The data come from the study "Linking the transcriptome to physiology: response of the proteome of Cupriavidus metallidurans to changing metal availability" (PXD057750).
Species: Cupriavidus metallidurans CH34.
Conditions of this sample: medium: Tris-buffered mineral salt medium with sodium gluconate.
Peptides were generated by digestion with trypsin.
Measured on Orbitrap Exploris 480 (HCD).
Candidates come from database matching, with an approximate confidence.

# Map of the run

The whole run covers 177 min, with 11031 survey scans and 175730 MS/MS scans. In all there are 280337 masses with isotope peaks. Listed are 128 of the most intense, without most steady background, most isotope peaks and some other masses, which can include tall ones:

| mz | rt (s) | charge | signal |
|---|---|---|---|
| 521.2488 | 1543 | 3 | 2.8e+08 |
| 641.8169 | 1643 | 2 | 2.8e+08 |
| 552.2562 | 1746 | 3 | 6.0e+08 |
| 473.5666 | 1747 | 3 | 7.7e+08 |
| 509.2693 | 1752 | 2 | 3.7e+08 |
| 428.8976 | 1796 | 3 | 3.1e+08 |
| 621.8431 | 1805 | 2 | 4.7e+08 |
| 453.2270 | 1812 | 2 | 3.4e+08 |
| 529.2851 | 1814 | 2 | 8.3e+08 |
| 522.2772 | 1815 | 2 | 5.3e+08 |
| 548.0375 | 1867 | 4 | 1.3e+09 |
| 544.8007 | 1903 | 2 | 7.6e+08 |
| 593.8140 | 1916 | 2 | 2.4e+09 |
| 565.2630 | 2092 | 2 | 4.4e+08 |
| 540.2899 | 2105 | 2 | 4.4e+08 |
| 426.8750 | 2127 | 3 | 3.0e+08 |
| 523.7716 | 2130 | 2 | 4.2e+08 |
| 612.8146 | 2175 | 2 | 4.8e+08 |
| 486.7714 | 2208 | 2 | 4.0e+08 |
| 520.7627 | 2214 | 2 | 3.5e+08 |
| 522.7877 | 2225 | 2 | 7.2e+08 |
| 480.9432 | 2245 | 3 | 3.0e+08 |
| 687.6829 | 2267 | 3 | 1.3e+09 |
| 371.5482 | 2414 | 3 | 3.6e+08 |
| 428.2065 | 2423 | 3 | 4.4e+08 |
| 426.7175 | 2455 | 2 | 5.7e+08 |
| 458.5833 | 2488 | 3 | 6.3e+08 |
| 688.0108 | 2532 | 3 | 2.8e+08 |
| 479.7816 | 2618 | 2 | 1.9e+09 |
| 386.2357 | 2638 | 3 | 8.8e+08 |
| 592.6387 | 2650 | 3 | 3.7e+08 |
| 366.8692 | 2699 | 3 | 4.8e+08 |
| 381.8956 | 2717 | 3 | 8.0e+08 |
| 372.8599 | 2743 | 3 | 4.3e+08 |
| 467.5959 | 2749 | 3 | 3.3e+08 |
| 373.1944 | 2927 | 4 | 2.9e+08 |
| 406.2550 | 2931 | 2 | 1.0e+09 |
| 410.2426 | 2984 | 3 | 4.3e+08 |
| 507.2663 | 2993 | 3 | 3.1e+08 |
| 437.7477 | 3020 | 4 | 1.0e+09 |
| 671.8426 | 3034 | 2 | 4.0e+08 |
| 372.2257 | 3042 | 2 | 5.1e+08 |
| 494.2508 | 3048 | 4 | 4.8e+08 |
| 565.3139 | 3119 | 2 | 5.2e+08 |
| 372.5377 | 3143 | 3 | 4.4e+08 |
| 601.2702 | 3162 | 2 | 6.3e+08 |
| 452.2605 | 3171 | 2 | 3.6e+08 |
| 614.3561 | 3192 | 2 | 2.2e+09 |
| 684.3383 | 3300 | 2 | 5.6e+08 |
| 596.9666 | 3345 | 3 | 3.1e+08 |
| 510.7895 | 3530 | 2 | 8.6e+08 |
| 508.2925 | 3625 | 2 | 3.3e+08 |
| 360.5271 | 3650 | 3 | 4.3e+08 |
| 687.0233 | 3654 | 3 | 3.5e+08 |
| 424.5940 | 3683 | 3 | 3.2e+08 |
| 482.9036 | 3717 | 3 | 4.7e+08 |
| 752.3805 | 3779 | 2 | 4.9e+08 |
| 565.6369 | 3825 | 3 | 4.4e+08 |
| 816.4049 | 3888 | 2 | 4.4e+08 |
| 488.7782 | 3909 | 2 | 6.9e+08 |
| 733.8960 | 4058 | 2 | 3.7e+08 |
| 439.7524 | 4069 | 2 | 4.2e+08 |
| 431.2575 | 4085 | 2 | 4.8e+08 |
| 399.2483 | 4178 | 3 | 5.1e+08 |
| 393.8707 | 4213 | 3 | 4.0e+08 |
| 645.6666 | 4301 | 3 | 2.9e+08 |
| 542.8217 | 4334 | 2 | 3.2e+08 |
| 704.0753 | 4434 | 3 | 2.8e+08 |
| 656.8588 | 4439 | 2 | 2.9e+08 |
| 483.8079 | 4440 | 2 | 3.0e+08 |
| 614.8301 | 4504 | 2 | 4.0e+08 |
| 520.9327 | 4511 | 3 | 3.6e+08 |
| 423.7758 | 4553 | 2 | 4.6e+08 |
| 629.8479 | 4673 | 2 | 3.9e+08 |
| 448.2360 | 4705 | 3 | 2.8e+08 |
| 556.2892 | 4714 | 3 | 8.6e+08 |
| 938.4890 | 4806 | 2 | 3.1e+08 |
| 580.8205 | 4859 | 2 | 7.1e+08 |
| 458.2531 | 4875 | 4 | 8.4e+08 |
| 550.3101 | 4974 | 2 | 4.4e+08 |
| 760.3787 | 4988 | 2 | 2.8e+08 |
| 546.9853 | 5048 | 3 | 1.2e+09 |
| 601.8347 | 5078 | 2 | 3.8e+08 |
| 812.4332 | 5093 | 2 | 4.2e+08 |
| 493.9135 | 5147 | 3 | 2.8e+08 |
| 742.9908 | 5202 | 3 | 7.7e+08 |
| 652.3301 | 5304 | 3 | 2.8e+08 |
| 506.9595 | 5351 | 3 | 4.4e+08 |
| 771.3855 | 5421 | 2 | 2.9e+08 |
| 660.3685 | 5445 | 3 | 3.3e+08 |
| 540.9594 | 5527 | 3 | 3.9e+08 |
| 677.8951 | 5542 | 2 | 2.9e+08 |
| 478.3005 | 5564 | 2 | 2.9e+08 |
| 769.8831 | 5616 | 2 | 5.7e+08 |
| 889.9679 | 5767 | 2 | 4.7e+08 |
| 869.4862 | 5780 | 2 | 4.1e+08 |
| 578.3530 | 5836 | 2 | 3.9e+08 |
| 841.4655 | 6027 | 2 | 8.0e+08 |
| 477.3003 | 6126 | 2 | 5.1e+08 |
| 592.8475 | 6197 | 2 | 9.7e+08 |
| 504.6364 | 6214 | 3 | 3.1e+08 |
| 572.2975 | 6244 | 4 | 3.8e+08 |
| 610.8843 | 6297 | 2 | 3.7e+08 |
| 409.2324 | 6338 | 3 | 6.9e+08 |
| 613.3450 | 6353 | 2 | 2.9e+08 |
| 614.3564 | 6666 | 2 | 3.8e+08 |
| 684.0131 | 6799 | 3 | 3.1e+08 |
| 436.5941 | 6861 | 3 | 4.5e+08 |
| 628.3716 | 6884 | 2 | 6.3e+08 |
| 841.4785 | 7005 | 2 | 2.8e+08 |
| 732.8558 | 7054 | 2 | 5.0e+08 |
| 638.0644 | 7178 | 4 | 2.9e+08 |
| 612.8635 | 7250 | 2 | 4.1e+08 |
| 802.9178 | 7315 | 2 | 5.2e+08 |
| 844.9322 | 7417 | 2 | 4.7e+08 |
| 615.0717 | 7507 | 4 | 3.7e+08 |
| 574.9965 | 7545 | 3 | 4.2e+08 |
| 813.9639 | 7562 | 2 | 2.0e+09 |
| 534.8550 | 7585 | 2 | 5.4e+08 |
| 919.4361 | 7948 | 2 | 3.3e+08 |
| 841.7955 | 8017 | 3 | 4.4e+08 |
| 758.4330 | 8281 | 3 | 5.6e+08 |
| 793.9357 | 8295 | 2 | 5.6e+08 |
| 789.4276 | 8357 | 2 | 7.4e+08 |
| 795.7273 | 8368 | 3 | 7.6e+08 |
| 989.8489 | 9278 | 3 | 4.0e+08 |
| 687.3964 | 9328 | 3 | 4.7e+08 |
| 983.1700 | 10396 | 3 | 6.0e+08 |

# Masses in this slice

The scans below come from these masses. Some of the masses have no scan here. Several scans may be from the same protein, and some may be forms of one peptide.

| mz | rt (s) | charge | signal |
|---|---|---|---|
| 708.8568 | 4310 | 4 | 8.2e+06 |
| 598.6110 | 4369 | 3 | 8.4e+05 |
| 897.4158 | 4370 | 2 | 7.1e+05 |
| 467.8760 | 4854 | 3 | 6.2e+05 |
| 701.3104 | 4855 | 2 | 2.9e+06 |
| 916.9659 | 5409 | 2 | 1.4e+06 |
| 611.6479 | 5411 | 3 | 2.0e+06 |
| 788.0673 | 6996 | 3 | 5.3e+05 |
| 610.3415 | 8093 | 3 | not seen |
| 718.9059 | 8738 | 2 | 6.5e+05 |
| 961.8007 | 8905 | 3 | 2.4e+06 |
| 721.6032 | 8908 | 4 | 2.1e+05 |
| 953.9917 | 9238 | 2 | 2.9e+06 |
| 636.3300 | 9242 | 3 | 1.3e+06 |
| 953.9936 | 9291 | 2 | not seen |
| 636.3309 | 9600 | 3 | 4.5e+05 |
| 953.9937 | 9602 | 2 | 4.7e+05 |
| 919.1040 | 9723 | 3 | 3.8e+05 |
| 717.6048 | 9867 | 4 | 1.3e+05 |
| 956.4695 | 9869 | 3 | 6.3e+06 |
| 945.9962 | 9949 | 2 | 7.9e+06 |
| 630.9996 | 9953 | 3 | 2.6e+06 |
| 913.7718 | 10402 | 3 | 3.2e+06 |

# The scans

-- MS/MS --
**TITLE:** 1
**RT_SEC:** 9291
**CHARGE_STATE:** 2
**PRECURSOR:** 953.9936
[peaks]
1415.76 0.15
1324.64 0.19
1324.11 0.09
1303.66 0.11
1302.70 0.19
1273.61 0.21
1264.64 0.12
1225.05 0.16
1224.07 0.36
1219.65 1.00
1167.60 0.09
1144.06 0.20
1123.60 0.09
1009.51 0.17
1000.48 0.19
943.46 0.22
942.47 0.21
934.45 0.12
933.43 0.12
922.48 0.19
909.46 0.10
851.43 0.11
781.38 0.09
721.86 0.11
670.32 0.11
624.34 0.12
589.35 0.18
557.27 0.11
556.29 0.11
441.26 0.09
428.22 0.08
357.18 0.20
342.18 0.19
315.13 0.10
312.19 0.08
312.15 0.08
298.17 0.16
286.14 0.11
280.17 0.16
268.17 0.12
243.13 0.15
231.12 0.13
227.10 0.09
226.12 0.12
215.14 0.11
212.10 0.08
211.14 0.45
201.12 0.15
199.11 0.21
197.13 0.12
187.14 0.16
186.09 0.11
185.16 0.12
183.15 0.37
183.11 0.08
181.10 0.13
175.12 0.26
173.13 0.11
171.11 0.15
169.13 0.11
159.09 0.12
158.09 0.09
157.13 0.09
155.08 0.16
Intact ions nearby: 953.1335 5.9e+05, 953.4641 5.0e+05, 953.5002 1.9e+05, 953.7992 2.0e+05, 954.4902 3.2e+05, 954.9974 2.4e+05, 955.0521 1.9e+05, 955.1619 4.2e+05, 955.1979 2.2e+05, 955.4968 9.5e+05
Peptide call: LGDAALM[+15.9949]PLSAFDAVLMR - 0.99
Protein: Glutathione synthetase (gshB, Q1LRU7)
Ion assignments:
mz,ion
158.09,y1-NH3
171.11,b2
175.12,y1
280.17,PLS-H2O internal
286.14,b3
298.17,PLS internal
357.18,b4
428.22,b5
589.35,y5
670.32,b7-H2O
851.43,y7
922.48,y8
1009.51,y9
1219.65,y11
1302.70,y12-CH4SO

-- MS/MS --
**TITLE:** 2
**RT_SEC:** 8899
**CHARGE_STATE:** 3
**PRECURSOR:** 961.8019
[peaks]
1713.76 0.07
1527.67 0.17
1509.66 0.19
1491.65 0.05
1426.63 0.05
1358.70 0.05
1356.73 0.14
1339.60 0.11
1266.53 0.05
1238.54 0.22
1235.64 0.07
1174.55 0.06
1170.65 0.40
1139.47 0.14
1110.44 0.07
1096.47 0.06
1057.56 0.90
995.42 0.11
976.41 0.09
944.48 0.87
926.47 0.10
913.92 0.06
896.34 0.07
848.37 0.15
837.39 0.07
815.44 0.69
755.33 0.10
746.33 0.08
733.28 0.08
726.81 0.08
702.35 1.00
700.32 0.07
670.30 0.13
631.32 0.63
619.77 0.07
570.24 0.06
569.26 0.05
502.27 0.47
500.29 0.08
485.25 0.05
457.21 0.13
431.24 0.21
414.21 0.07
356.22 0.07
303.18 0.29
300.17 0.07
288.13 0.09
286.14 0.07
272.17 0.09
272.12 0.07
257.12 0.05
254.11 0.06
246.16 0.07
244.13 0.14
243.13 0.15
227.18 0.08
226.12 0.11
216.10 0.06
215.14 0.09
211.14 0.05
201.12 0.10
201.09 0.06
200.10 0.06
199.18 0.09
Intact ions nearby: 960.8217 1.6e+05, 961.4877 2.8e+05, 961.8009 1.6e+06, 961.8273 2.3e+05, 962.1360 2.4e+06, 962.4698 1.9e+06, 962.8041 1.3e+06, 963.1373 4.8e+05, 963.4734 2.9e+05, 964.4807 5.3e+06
Peptide call: KDPPFDM[+15.9949]EYVTSTWLLELAEAQGAR - 0.99
Protein: Glutathione synthetase (gshB, Q1LRU7)
Ion assignments:
mz,ion
199.18,LL-CO internal
200.10,AQ internal
201.09,AE internal
201.12,VT internal
215.14,LE-CO internal
226.12,b2-H2O
227.18,LL internal
243.13,LE internal
244.13,b2
246.16,y2
254.11,AEA-H2O internal
257.12,AQG internal
272.12,AEA internal
272.17,WL-CO internal
288.13,TW internal
300.17,WL internal
303.18,y3
356.22,LLE internal
414.21,y4-NH3
431.24,y4
457.21,DPPF internal
485.25,y5-NH3
502.27,y5
570.24,b9^2
619.77,b10^2
631.32,y6
670.30,b11^2
700.32,b6
702.35,y7
733.28,PPFDM[+15.9949]E internal
755.33,b13-H2O^2
815.44,y8
848.37,b14-H2O^2
913.92,b15^2
926.47,y9-H2O
944.48,y9
976.41,b8
1057.56,y10
1139.47,b9
1170.65,y11
1174.55,b10-CH4SO
1238.54,b10
1356.73,y12
1426.63,b12
1509.66,b13-H2O
1527.67,b13

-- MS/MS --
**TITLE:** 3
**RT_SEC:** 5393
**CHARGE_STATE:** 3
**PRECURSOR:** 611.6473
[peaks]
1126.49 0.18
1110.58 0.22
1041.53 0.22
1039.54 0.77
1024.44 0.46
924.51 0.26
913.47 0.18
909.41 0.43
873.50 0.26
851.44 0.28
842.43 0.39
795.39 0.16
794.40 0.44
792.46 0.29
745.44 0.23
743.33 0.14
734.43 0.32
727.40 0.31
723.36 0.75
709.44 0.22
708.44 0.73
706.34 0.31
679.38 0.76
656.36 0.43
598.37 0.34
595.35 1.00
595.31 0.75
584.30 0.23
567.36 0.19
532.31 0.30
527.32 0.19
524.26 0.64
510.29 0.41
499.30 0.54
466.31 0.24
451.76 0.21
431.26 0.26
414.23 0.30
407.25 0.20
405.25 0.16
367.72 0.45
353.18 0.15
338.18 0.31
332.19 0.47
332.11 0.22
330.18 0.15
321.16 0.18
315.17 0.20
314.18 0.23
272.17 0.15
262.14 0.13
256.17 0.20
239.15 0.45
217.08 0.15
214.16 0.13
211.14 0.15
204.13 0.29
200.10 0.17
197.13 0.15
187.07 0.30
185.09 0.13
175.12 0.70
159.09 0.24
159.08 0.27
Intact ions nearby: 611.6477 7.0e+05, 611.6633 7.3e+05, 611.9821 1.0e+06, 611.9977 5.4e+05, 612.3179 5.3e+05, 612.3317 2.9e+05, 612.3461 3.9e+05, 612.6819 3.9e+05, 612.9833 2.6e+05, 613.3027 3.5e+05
Peptide call: VRPLELTDDAQAWYR - 0.99
Protein: Glutathione synthetase (gshB, Q1LRU7)
Ion assignments:
mz,ion
159.08,DA-CO internal
159.09,imm(W)
175.12,y1
187.07,DA internal
200.10,AQ internal
211.14,PL internal
217.08,TD internal
239.15,b2-NH3
256.17,b2
321.16,y2-NH3
332.11,TDD internal
338.18,y2
405.25,b7^2
466.31,b4
524.26,y3
567.36,a5
595.31,y4
595.35,b5
706.34,y5-NH3
708.44,b6
723.36,y5
792.46,b7-NH3
794.40,y6
909.41,y7
924.51,b8
1024.44,y8
1039.54,b9
1110.58,b10

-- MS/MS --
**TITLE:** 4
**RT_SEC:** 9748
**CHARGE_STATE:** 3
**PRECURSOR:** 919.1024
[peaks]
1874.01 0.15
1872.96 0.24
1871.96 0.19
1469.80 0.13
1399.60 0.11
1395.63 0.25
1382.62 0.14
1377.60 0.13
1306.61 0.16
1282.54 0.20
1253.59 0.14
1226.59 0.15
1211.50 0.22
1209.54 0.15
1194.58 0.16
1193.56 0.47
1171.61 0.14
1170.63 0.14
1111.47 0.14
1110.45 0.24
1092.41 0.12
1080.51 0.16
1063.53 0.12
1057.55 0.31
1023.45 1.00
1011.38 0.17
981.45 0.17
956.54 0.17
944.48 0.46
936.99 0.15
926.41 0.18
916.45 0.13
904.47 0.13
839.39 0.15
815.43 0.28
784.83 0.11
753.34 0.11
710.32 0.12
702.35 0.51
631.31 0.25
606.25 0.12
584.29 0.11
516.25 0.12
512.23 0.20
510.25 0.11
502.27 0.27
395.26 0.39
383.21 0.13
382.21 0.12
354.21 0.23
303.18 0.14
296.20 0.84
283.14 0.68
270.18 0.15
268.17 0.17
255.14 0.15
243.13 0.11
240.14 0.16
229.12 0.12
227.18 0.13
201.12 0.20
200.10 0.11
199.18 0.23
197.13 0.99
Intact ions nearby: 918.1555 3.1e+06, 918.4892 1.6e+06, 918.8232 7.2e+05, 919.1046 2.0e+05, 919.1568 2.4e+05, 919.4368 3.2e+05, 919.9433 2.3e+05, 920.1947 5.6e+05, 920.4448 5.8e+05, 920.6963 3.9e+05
Against scan 2, this peptide measures about 128.10 Da lighter. The peaks in common include scan 2's y3, y5, y6, y7, y8, y9, y10 and y11. Moved by the same mass: that scan's b9 to 1011.38 (b8 here), b10 to 1110.45 (b9 here), b13 to 1399.60 (b12 here).
Peptide call: DPPFDM[+15.9949]EYVTSTWLLELAEAQGAR - 0.99
Protein: Glutathione synthetase (gshB, Q1LRU7)
Ion assignments:
mz,ion
303.18,y3
502.27,y5
631.31,y6
702.35,y7
815.43,y8
944.48,y9
1011.38,b8
1057.55,y10
1110.45,b9
1170.63,y11
1211.50,b10
1399.60,b12
Probable second peptide in the scan: LIGDSGEYTC[+57.0215]DALIIATGASAQYLGLPSEEAFMGR, 4+, precursor 919.94. Ions: b2 227.18, y4 510.25, y6 710.32, y9 1023.45, y11 1193.56

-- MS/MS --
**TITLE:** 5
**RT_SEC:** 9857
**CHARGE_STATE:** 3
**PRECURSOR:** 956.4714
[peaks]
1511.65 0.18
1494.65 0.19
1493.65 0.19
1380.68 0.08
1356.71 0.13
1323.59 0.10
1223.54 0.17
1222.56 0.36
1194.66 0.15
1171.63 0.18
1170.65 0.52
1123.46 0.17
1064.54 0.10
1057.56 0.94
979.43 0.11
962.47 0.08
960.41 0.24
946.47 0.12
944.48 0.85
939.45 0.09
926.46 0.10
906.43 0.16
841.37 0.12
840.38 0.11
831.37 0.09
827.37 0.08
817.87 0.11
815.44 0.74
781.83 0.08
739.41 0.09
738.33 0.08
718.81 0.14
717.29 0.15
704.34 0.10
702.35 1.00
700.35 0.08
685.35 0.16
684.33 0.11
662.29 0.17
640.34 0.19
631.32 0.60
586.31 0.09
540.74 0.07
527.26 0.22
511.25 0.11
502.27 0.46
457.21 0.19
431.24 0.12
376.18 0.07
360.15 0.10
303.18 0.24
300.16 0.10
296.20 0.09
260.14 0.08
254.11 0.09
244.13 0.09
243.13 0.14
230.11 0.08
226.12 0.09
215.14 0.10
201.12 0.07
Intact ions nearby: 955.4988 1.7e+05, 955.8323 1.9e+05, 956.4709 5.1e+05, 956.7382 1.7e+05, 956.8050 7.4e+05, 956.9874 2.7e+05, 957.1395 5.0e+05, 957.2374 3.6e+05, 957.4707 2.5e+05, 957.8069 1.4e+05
Relative to scan 2, this peptide measures about 15.99 Da lighter. Recurring here: scan 2's y5, y6, y7, y8, y9, y10, y11 and y12. Shifted by that mass, divided by the ion's charge: scan 2's b8 to 960.41, b9 to 1123.46, b10 to 1222.56, b11^2 to 662.29, b13 to 1511.65.
Peptide call: KDPPFDMEYVTSTWLLELAEAQGAR - 0.99
Protein: Glutathione synthetase (gshB, Q1LRU7)
Ion assignments:
mz,ion
201.12,VT internal
215.14,LE-CO internal
226.12,b2-H2O
243.13,LE internal
244.13,b2
303.18,y3
360.15,PFD internal
431.24,y4
457.21,DPPF internal
502.27,y5
631.32,y6
662.29,b11^2
684.33,y7-H2O
702.35,y7
717.29,PPFDME internal
815.44,y8
831.37,b7
840.38,b14-H2O^2
926.46,y9-H2O
944.48,y9
960.41,b8
962.47,b16^2
1057.56,y10
1123.46,b9
1170.65,y11
1222.56,b10
1323.59,b11
1356.71,y12
1493.65,b13-H2O
1494.65,b13-NH3
1511.65,b13

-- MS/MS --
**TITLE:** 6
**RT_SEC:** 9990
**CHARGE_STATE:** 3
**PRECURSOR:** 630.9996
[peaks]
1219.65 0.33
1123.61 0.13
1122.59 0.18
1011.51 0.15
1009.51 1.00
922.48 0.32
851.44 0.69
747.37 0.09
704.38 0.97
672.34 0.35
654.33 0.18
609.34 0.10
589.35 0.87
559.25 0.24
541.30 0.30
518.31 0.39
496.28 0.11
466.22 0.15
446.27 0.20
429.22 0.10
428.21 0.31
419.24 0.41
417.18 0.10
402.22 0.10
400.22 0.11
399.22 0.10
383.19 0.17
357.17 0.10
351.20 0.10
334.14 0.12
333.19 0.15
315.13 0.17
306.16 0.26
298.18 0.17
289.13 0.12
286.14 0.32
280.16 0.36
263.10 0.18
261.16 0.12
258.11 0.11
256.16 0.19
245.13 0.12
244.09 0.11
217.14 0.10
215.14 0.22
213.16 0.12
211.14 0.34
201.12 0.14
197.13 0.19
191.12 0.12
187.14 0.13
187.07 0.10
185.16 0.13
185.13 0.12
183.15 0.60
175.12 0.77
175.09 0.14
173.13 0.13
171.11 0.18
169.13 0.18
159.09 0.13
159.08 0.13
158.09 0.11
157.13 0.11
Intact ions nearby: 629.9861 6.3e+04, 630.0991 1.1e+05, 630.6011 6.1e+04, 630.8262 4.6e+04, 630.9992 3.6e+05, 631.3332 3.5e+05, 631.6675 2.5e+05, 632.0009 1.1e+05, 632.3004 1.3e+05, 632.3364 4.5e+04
Against scan 1, this peptide measures about 16.00 Da lighter. Recurring here: scan 1's b4, b5, y1, y5, y7, y8, y9 and y11.
Peptide call: LGDAALMPLSAFDAVLMR - 0.99
Protein: Glutathione synthetase (gshB, Q1LRU7)
Ion assignments:
mz,ion
157.13,AL-CO internal
158.09,y1-NH3
159.08,SA internal
171.11,b2
173.13,LS-CO internal
175.12,y1
183.15,PL-CO internal
185.13,AL internal
185.16,VL-CO internal
187.07,DA internal
201.12,LS internal
211.14,PL internal
213.16,VL internal
217.14,LM-CO internal
244.09,GDA internal
245.13,LM internal
256.16,AAL internal
258.11,DAA internal
263.10,FD internal
280.16,PLS-H2O internal
286.14,b3
289.13,y2-NH3
298.18,PLS internal
306.16,y2
315.13,GDAA internal
334.14,AFD internal
357.17,b4
399.22,DAVL internal
400.22,a5
402.22,y3-NH3
419.24,y3
428.21,b5
429.22,MPLS internal
518.31,y4
541.30,b6
589.35,y5
654.33,b7-H2O
672.34,b7
704.38,y6
851.44,y7
922.48,y8
1009.51,y9
1122.59,y10
1219.65,y11

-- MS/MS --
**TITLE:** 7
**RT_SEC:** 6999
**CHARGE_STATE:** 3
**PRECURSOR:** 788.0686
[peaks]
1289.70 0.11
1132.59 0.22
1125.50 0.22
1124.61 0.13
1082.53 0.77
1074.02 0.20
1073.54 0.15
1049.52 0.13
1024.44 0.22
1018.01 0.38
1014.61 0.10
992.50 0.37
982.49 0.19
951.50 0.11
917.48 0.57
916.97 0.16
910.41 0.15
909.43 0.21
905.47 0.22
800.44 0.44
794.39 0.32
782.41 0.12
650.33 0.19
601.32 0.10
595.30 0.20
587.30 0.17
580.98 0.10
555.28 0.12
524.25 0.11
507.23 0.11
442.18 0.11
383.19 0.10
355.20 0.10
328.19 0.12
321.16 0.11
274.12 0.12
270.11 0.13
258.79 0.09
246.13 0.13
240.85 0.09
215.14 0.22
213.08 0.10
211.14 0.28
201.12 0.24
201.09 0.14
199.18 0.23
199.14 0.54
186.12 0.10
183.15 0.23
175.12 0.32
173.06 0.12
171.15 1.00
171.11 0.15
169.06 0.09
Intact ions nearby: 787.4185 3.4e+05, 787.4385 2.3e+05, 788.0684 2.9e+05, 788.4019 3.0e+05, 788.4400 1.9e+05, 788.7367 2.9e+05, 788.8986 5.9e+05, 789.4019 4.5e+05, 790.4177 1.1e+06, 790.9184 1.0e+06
Relative to scan 3, this peptide measures about 529.26 Da heavier. The peaks in common include scan 3's y1, y4, y6, y7 and y8. Shifted by that mass: scan 3's b5 to 1124.61 (b10 here).
Peptide call: VVEAMVRPLELTDDAQAWYR - 0.99
Protein: Glutathione synthetase (gshB, Q1LRU7)
Ion assignments:
mz,ion
171.15,a2
175.12,y1
183.15,PL-CO internal
199.14,b2
201.09,EA internal
211.14,PL internal
215.14,LT internal
321.16,y2-NH3
328.19,b3
507.23,y3-NH3
595.30,y4
794.39,y6
909.43,y7
916.97,y15^2
982.49,y16^2
1018.01,y17^2
1024.44,y8
1074.02,y18-NH3^2
1082.53,y18^2
1124.61,b10
1125.50,y9

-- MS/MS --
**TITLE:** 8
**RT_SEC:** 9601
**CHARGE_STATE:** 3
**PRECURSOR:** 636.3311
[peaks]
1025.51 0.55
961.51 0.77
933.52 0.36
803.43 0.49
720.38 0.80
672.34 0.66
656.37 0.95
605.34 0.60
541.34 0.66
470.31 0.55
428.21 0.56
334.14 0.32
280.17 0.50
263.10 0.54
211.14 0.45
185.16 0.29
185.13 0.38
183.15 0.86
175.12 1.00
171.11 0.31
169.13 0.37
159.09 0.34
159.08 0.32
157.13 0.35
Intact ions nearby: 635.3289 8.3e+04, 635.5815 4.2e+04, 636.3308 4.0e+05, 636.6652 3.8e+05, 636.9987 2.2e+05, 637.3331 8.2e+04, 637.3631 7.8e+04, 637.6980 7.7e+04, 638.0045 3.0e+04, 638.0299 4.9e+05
Same neutral mass as scan 1, in a different charge state, but 5 min later. A modification may sit on another residue here, which would move the fragments between the two sites. The peaks in common include that scan's b2, b5 and y1.
Peptide call: LGDAALMPLSAFDAVLM[+15.9949]R - 0.90
Protein: Glutathione synthetase (gshB, Q1LRU7)
Ion assignments:
mz,ion
171.11,b2
175.12,y1
334.14,AFD internal
428.21,b5
470.31,y4-CH4SO
541.34,y5-CH4SO
605.34,y5
672.34,b7
720.38,y6
961.51,y9-CH4SO
1025.51,y9

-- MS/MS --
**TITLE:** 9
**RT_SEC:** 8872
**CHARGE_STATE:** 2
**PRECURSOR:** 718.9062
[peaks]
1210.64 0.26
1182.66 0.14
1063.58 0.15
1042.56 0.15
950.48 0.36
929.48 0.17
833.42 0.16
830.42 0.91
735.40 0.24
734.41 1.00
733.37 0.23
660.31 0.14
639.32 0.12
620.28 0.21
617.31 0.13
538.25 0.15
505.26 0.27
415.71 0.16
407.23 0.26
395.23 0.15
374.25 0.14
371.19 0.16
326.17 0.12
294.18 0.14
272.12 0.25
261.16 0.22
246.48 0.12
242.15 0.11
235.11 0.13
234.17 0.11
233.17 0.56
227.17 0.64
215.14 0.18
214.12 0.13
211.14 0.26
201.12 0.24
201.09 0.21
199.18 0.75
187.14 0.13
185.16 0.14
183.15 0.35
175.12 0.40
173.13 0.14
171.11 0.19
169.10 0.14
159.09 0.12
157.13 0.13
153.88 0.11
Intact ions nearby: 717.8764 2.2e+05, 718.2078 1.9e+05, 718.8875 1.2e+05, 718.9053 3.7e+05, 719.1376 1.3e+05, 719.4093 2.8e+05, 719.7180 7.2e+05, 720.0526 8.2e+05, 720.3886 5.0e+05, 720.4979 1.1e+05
Peptide call: ILFITDPLETFK - 0.99
Protein: Glutathione synthetase (gshB, Q1LRU7)
Ion assignments:
mz,ion
199.18,a2
227.17,b2
294.18,y2
326.17,DPL internal
374.25,b3
395.23,y3
734.41,y6
950.48,y8
1042.56,b9
1063.58,y9
1210.64,y10
Probable second peptide in the scan: AEAVVVEGVGGFIVPLDMGAAR, 3+, precursor 719.72. Ions: y1 175.12, b2 201.09, b3 272.12, b4 371.19, y5 505.26, y6 620.28, y8 830.42

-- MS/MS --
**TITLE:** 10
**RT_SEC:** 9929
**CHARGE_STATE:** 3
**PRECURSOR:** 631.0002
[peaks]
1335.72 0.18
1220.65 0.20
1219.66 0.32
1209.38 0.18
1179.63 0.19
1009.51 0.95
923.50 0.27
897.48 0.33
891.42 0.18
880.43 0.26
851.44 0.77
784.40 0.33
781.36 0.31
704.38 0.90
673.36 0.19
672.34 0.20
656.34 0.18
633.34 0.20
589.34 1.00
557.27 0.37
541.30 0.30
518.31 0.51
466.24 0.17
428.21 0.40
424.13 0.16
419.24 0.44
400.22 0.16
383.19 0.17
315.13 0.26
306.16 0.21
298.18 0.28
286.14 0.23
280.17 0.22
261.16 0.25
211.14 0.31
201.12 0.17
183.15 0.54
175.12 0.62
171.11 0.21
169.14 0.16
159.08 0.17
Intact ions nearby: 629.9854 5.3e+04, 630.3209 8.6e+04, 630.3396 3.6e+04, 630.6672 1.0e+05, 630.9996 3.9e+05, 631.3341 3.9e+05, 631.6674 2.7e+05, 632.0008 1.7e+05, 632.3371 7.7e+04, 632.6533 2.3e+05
Same precursor as scan 6. The peaks in common include scan 6's y2, y3, y4, y5, y6, y7, y9 and y11.
Peptide call: LGDAALMPLSAFDAVLMR - 0.99
Protein: Glutathione synthetase (gshB, Q1LRU7)
Ion assignments:
mz,ion
159.08,SA internal
171.11,b2
175.12,y1
183.15,PL-CO internal
201.12,LS internal
211.14,PL internal
280.17,PLS-H2O internal
286.14,b3
298.18,PLS internal
306.16,y2
315.13,GDAA internal
400.22,a5
419.24,y3
428.21,b5
518.31,y4
541.30,b6
589.34,y5
672.34,b7
704.38,y6
851.44,y7
1009.51,y9
1219.66,y11

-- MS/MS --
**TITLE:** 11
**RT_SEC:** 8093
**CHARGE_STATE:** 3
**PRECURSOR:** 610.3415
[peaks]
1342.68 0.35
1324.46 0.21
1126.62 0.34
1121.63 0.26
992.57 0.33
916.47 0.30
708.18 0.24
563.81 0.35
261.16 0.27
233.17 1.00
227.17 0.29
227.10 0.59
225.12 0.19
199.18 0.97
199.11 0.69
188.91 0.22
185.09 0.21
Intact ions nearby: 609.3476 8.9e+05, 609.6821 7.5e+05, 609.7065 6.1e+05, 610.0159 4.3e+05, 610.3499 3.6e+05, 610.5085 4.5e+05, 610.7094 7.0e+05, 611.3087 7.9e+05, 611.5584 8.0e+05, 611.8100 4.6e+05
Relative to scan 9, the neutral mass is about 392.20 Da heavier. Recurring here: scan 9's b2. Shifted by that mass: that scan's y6 to 1126.62 (y9 here), y8 to 1342.68 (y11 here).
Peptide call: ILFITDPLETFKTYK - 0.90
Protein: Glutathione synthetase (gshB, Q1LRU7)
Ion assignments:
mz,ion
199.18,a2
227.17,b2
261.16,y4-H2O^2
563.81,y9^2
916.47,y7
1126.62,y9
1342.68,y11

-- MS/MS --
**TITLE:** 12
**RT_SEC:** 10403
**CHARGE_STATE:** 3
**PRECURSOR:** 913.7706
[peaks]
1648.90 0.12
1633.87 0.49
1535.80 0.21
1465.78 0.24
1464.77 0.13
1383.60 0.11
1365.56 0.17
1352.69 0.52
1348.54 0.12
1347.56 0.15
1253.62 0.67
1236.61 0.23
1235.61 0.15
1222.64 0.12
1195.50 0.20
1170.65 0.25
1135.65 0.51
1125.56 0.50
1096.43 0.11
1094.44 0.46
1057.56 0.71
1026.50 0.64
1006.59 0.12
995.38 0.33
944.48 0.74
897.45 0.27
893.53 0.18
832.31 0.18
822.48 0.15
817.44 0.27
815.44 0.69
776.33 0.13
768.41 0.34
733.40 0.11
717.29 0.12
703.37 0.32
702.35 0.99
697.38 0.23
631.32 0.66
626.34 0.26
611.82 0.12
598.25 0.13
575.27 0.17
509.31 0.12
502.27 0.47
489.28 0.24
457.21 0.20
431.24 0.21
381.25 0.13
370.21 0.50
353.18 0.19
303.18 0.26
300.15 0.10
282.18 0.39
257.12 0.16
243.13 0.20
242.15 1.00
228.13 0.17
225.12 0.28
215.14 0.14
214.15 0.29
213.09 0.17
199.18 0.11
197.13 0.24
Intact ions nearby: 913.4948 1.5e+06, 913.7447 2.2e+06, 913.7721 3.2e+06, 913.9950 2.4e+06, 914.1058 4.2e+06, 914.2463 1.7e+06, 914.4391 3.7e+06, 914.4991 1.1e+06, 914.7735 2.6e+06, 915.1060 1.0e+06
Against scan 4, this peptide measures about 16.00 Da lighter. Recurring here: scan 4's y3, y5, y6, y7, y8, y9, y10 and y11. Shifted by that mass: scan 4's b8 to 995.38, b9 to 1094.44, b10 to 1195.50.
Peptide call: DPPFDMEYVTSTWLLELAEAQGAR - 0.99
Protein: Glutathione synthetase (gshB, Q1LRU7)
Ion assignments:
mz,ion
213.09,b2
243.13,y5-NH3^2
257.12,AQG internal
303.18,y3
431.24,y4
457.21,b4
502.27,y5
631.32,y6
702.35,y7
717.29,PPFDME internal
815.44,y8
944.48,y9
995.38,b8
1057.56,y10
1094.44,b9
1170.65,y11
1195.50,b10
1365.56,b12-H2O
Probable second peptide in the scan: LQQLADVDPGLRDVLAALEPALVQVEEAAHSLNR, 4+, precursor 913.49. Ions: b2 242.15, b3 370.21, y4 489.28, y5 626.34, y6 697.38, y7 768.41, y8 897.45, y9 1026.50, y10 1125.56, y11 1253.62, y12 1352.69, y13 1465.78, y15 1633.87

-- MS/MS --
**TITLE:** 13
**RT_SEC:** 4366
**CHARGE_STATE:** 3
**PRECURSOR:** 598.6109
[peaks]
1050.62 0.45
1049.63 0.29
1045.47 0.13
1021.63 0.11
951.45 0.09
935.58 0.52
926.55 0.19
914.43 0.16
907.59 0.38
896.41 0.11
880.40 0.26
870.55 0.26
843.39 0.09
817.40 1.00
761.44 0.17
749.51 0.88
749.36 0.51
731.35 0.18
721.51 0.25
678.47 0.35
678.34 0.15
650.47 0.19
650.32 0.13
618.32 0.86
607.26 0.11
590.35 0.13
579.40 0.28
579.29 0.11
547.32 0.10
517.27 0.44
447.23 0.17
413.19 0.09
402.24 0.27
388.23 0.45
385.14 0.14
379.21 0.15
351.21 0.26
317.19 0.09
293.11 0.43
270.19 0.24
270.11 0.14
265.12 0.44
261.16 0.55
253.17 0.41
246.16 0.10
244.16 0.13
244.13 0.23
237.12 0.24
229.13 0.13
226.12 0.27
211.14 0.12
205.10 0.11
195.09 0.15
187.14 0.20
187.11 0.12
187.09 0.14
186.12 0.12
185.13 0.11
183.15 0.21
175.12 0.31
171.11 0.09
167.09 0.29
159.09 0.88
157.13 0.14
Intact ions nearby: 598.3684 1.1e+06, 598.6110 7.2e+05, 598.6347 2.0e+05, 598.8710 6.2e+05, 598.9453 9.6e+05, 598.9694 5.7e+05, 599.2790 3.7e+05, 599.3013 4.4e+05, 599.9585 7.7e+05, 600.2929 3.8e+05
Peptide call: TYKDSTFAMMTEAAAR - 0.99
Protein: Glutathione synthetase (gshB, Q1LRU7)
Ion assignments:
mz,ion
175.12,y1
229.13,y2-NH3
237.12,a2
246.16,y2
265.12,b2
317.19,y3
388.23,y4
413.19,b7-H2O^2
517.27,y5
618.32,y6
731.35,y7-H2O
749.36,y7
843.39,b7
880.40,y8
896.41,b8-H2O
914.43,b8
951.45,y9
1045.47,b9

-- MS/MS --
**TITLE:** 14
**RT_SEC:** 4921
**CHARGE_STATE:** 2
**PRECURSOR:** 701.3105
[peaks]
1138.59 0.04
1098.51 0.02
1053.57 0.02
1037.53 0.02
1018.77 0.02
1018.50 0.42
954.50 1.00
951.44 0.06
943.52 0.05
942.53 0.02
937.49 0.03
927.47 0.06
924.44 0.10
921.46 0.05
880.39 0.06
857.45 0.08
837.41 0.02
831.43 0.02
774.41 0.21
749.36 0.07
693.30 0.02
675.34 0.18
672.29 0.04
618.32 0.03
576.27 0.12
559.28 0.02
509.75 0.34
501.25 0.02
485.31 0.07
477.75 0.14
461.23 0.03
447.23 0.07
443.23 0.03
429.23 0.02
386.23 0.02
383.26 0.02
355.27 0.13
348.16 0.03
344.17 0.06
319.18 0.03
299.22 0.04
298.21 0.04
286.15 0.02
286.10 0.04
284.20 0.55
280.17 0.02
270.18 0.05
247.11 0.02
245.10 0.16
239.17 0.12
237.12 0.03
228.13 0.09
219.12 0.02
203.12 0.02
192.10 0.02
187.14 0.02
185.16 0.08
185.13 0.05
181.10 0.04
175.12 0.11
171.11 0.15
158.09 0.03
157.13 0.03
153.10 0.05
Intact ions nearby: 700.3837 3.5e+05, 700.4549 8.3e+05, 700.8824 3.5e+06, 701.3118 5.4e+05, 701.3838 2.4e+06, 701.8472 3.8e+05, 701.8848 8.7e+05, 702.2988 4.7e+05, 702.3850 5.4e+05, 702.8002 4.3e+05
Compared with scan 13, this peptide measures about 392.20 Da lighter. The peaks in common include scan 13's y1, y6, y7, y8 and y9.
Peptide call: DSTFAMMTEAAAR - 0.90
Protein: Glutathione synthetase (gshB, Q1LRU7)
Ion assignments:
mz,ion
158.09,y1-NH3
175.12,y1
286.10,b3-H2O
618.32,y6
749.36,y7
880.39,y8
951.44,y9
1098.51,y10

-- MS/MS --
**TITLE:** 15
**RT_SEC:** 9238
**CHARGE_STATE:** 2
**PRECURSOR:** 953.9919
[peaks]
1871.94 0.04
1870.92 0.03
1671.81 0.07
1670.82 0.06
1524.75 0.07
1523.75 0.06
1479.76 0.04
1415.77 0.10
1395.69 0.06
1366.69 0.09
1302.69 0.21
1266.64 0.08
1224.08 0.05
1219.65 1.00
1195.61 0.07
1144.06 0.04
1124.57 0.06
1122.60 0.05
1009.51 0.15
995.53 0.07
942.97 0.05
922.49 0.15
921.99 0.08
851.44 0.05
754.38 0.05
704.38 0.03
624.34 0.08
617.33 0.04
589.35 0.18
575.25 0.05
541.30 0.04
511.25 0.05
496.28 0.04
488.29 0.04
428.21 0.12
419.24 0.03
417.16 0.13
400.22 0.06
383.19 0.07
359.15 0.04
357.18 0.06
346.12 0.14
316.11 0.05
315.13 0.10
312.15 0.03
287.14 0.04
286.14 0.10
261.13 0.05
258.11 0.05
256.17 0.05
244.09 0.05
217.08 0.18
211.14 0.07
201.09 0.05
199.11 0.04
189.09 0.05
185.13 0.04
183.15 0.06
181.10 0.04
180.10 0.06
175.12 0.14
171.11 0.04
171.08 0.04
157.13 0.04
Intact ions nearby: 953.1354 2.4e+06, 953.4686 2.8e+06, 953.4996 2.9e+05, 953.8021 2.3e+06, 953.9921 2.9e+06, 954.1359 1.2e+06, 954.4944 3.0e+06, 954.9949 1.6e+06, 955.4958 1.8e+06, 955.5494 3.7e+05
Same neutral mass as scan 8, in a different charge state, but 6 min earlier. A modification may sit on another residue here, which would move the fragments between the two sites. Shared peaks include that scan's b2, b5 and y1.
Peptide call: LGDAALM[+15.9949]PLSAFDAVLMR - 0.99
Protein: Glutathione synthetase (gshB, Q1LRU7)
Ion assignments:
mz,ion
157.13,AL-CO internal
171.11,b2
175.12,y1
183.15,PL-CO internal
185.13,AL internal
211.14,PL internal
244.09,GDA internal
256.17,AAL internal
258.11,DAA internal
261.13,LM[+15.9949] internal
286.14,b3
315.13,GDAA internal
357.18,b4
400.22,a5
419.24,y3
428.21,b5
541.30,b6
589.35,y5
624.34,b7-CH4SO
704.38,y6
851.44,y7
921.99,precursor-CH4SO^2
922.49,y8
1009.51,y9
1122.60,y10
1219.65,y11
1302.69,y12-CH4SO
1366.69,y12
1415.77,y13-CH4SO
1479.76,y13

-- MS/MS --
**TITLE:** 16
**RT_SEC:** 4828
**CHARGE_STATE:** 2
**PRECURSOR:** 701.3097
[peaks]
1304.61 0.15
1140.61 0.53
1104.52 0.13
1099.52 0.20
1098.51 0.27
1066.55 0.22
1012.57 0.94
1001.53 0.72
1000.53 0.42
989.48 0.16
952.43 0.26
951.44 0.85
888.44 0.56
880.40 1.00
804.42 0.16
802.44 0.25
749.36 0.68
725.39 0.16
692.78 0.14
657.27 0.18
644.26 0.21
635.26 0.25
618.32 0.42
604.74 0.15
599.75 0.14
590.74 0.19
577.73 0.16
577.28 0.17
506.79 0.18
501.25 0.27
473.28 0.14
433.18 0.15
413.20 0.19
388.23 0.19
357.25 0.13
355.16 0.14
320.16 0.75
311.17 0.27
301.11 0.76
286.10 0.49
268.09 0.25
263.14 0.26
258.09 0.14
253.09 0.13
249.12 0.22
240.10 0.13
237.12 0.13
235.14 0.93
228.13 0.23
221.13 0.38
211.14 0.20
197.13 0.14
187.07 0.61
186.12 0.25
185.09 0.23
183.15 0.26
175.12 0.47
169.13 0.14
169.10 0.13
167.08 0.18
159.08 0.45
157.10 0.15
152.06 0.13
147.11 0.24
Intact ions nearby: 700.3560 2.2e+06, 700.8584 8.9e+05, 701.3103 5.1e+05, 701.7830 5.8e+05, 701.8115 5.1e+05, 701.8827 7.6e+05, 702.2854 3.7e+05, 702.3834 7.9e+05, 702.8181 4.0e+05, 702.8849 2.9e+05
The same precursor as scan 14, but 2 min earlier. Shared peaks include that scan's y1, y6, y7, y8, y9 and y10.
Peptide call: DSTFAMMTEAAAR - 0.99
Protein: Glutathione synthetase (gshB, Q1LRU7)
Ion assignments:
mz,ion
175.12,y1
286.10,b3-H2O
320.16,TFA internal
388.23,y4
433.18,b4-H2O
618.32,y6
749.36,y7
880.40,y8
951.44,y9
1098.51,y10

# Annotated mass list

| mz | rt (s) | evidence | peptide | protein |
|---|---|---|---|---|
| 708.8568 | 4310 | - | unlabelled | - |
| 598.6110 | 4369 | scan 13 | TYKDSTFAMMTEAAAR | gshB |
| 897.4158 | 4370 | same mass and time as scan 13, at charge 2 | TYKDSTFAMMTEAAAR | gshB |
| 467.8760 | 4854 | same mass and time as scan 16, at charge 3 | DSTFAMMTEAAAR | gshB |
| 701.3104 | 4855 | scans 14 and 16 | DSTFAMMTEAAAR | gshB |
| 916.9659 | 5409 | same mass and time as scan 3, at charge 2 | VRPLELTDDAQAWYR | gshB |
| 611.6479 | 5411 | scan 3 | VRPLELTDDAQAWYR | gshB |
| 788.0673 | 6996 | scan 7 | VVEAMVRPLELTDDAQAWYR | gshB |
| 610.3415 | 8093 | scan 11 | ILFITDPLETFKTYK | gshB |
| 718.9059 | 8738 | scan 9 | ILFITDPLETFK | gshB |
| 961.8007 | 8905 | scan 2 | KDPPFDM[+15.9949]EYVTSTWLLELAEAQGAR | gshB |
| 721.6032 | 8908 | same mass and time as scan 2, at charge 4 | KDPPFDM[+15.9949]EYVTSTWLLELAEAQGAR | gshB |
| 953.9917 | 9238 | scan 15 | LGDAALM[+15.9949]PLSAFDAVLMR | gshB |
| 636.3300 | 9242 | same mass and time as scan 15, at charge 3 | LGDAALM[+15.9949]PLSAFDAVLMR | gshB |
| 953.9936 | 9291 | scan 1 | LGDAALM[+15.9949]PLSAFDAVLMR | gshB |
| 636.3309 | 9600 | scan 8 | LGDAALMPLSAFDAVLM[+15.9949]R | gshB |
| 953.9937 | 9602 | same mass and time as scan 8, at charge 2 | LGDAALMPLSAFDAVLM[+15.9949]R | gshB |
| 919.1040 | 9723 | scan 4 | DPPFDM[+15.9949]EYVTSTWLLELAEAQGAR | gshB |
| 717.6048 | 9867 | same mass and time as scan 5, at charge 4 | KDPPFDMEYVTSTWLLELAEAQGAR | gshB |
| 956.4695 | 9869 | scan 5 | KDPPFDMEYVTSTWLLELAEAQGAR | gshB |
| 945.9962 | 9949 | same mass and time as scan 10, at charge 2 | LGDAALMPLSAFDAVLMR | gshB |
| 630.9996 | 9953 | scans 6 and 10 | LGDAALMPLSAFDAVLMR | gshB |
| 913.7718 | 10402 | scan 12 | DPPFDMEYVTSTWLLELAEAQGAR | gshB |

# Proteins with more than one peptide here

- Scans 1, 2, 3, 4, 5, 6, 7, 8, 9, 10, 11, 12, 13, 14, 15 and 16: 9 peptides of Glutathione synthetase (gshB, Q1LRU7). These scans cover residues 3-30 and 48-110 of its 317 residues.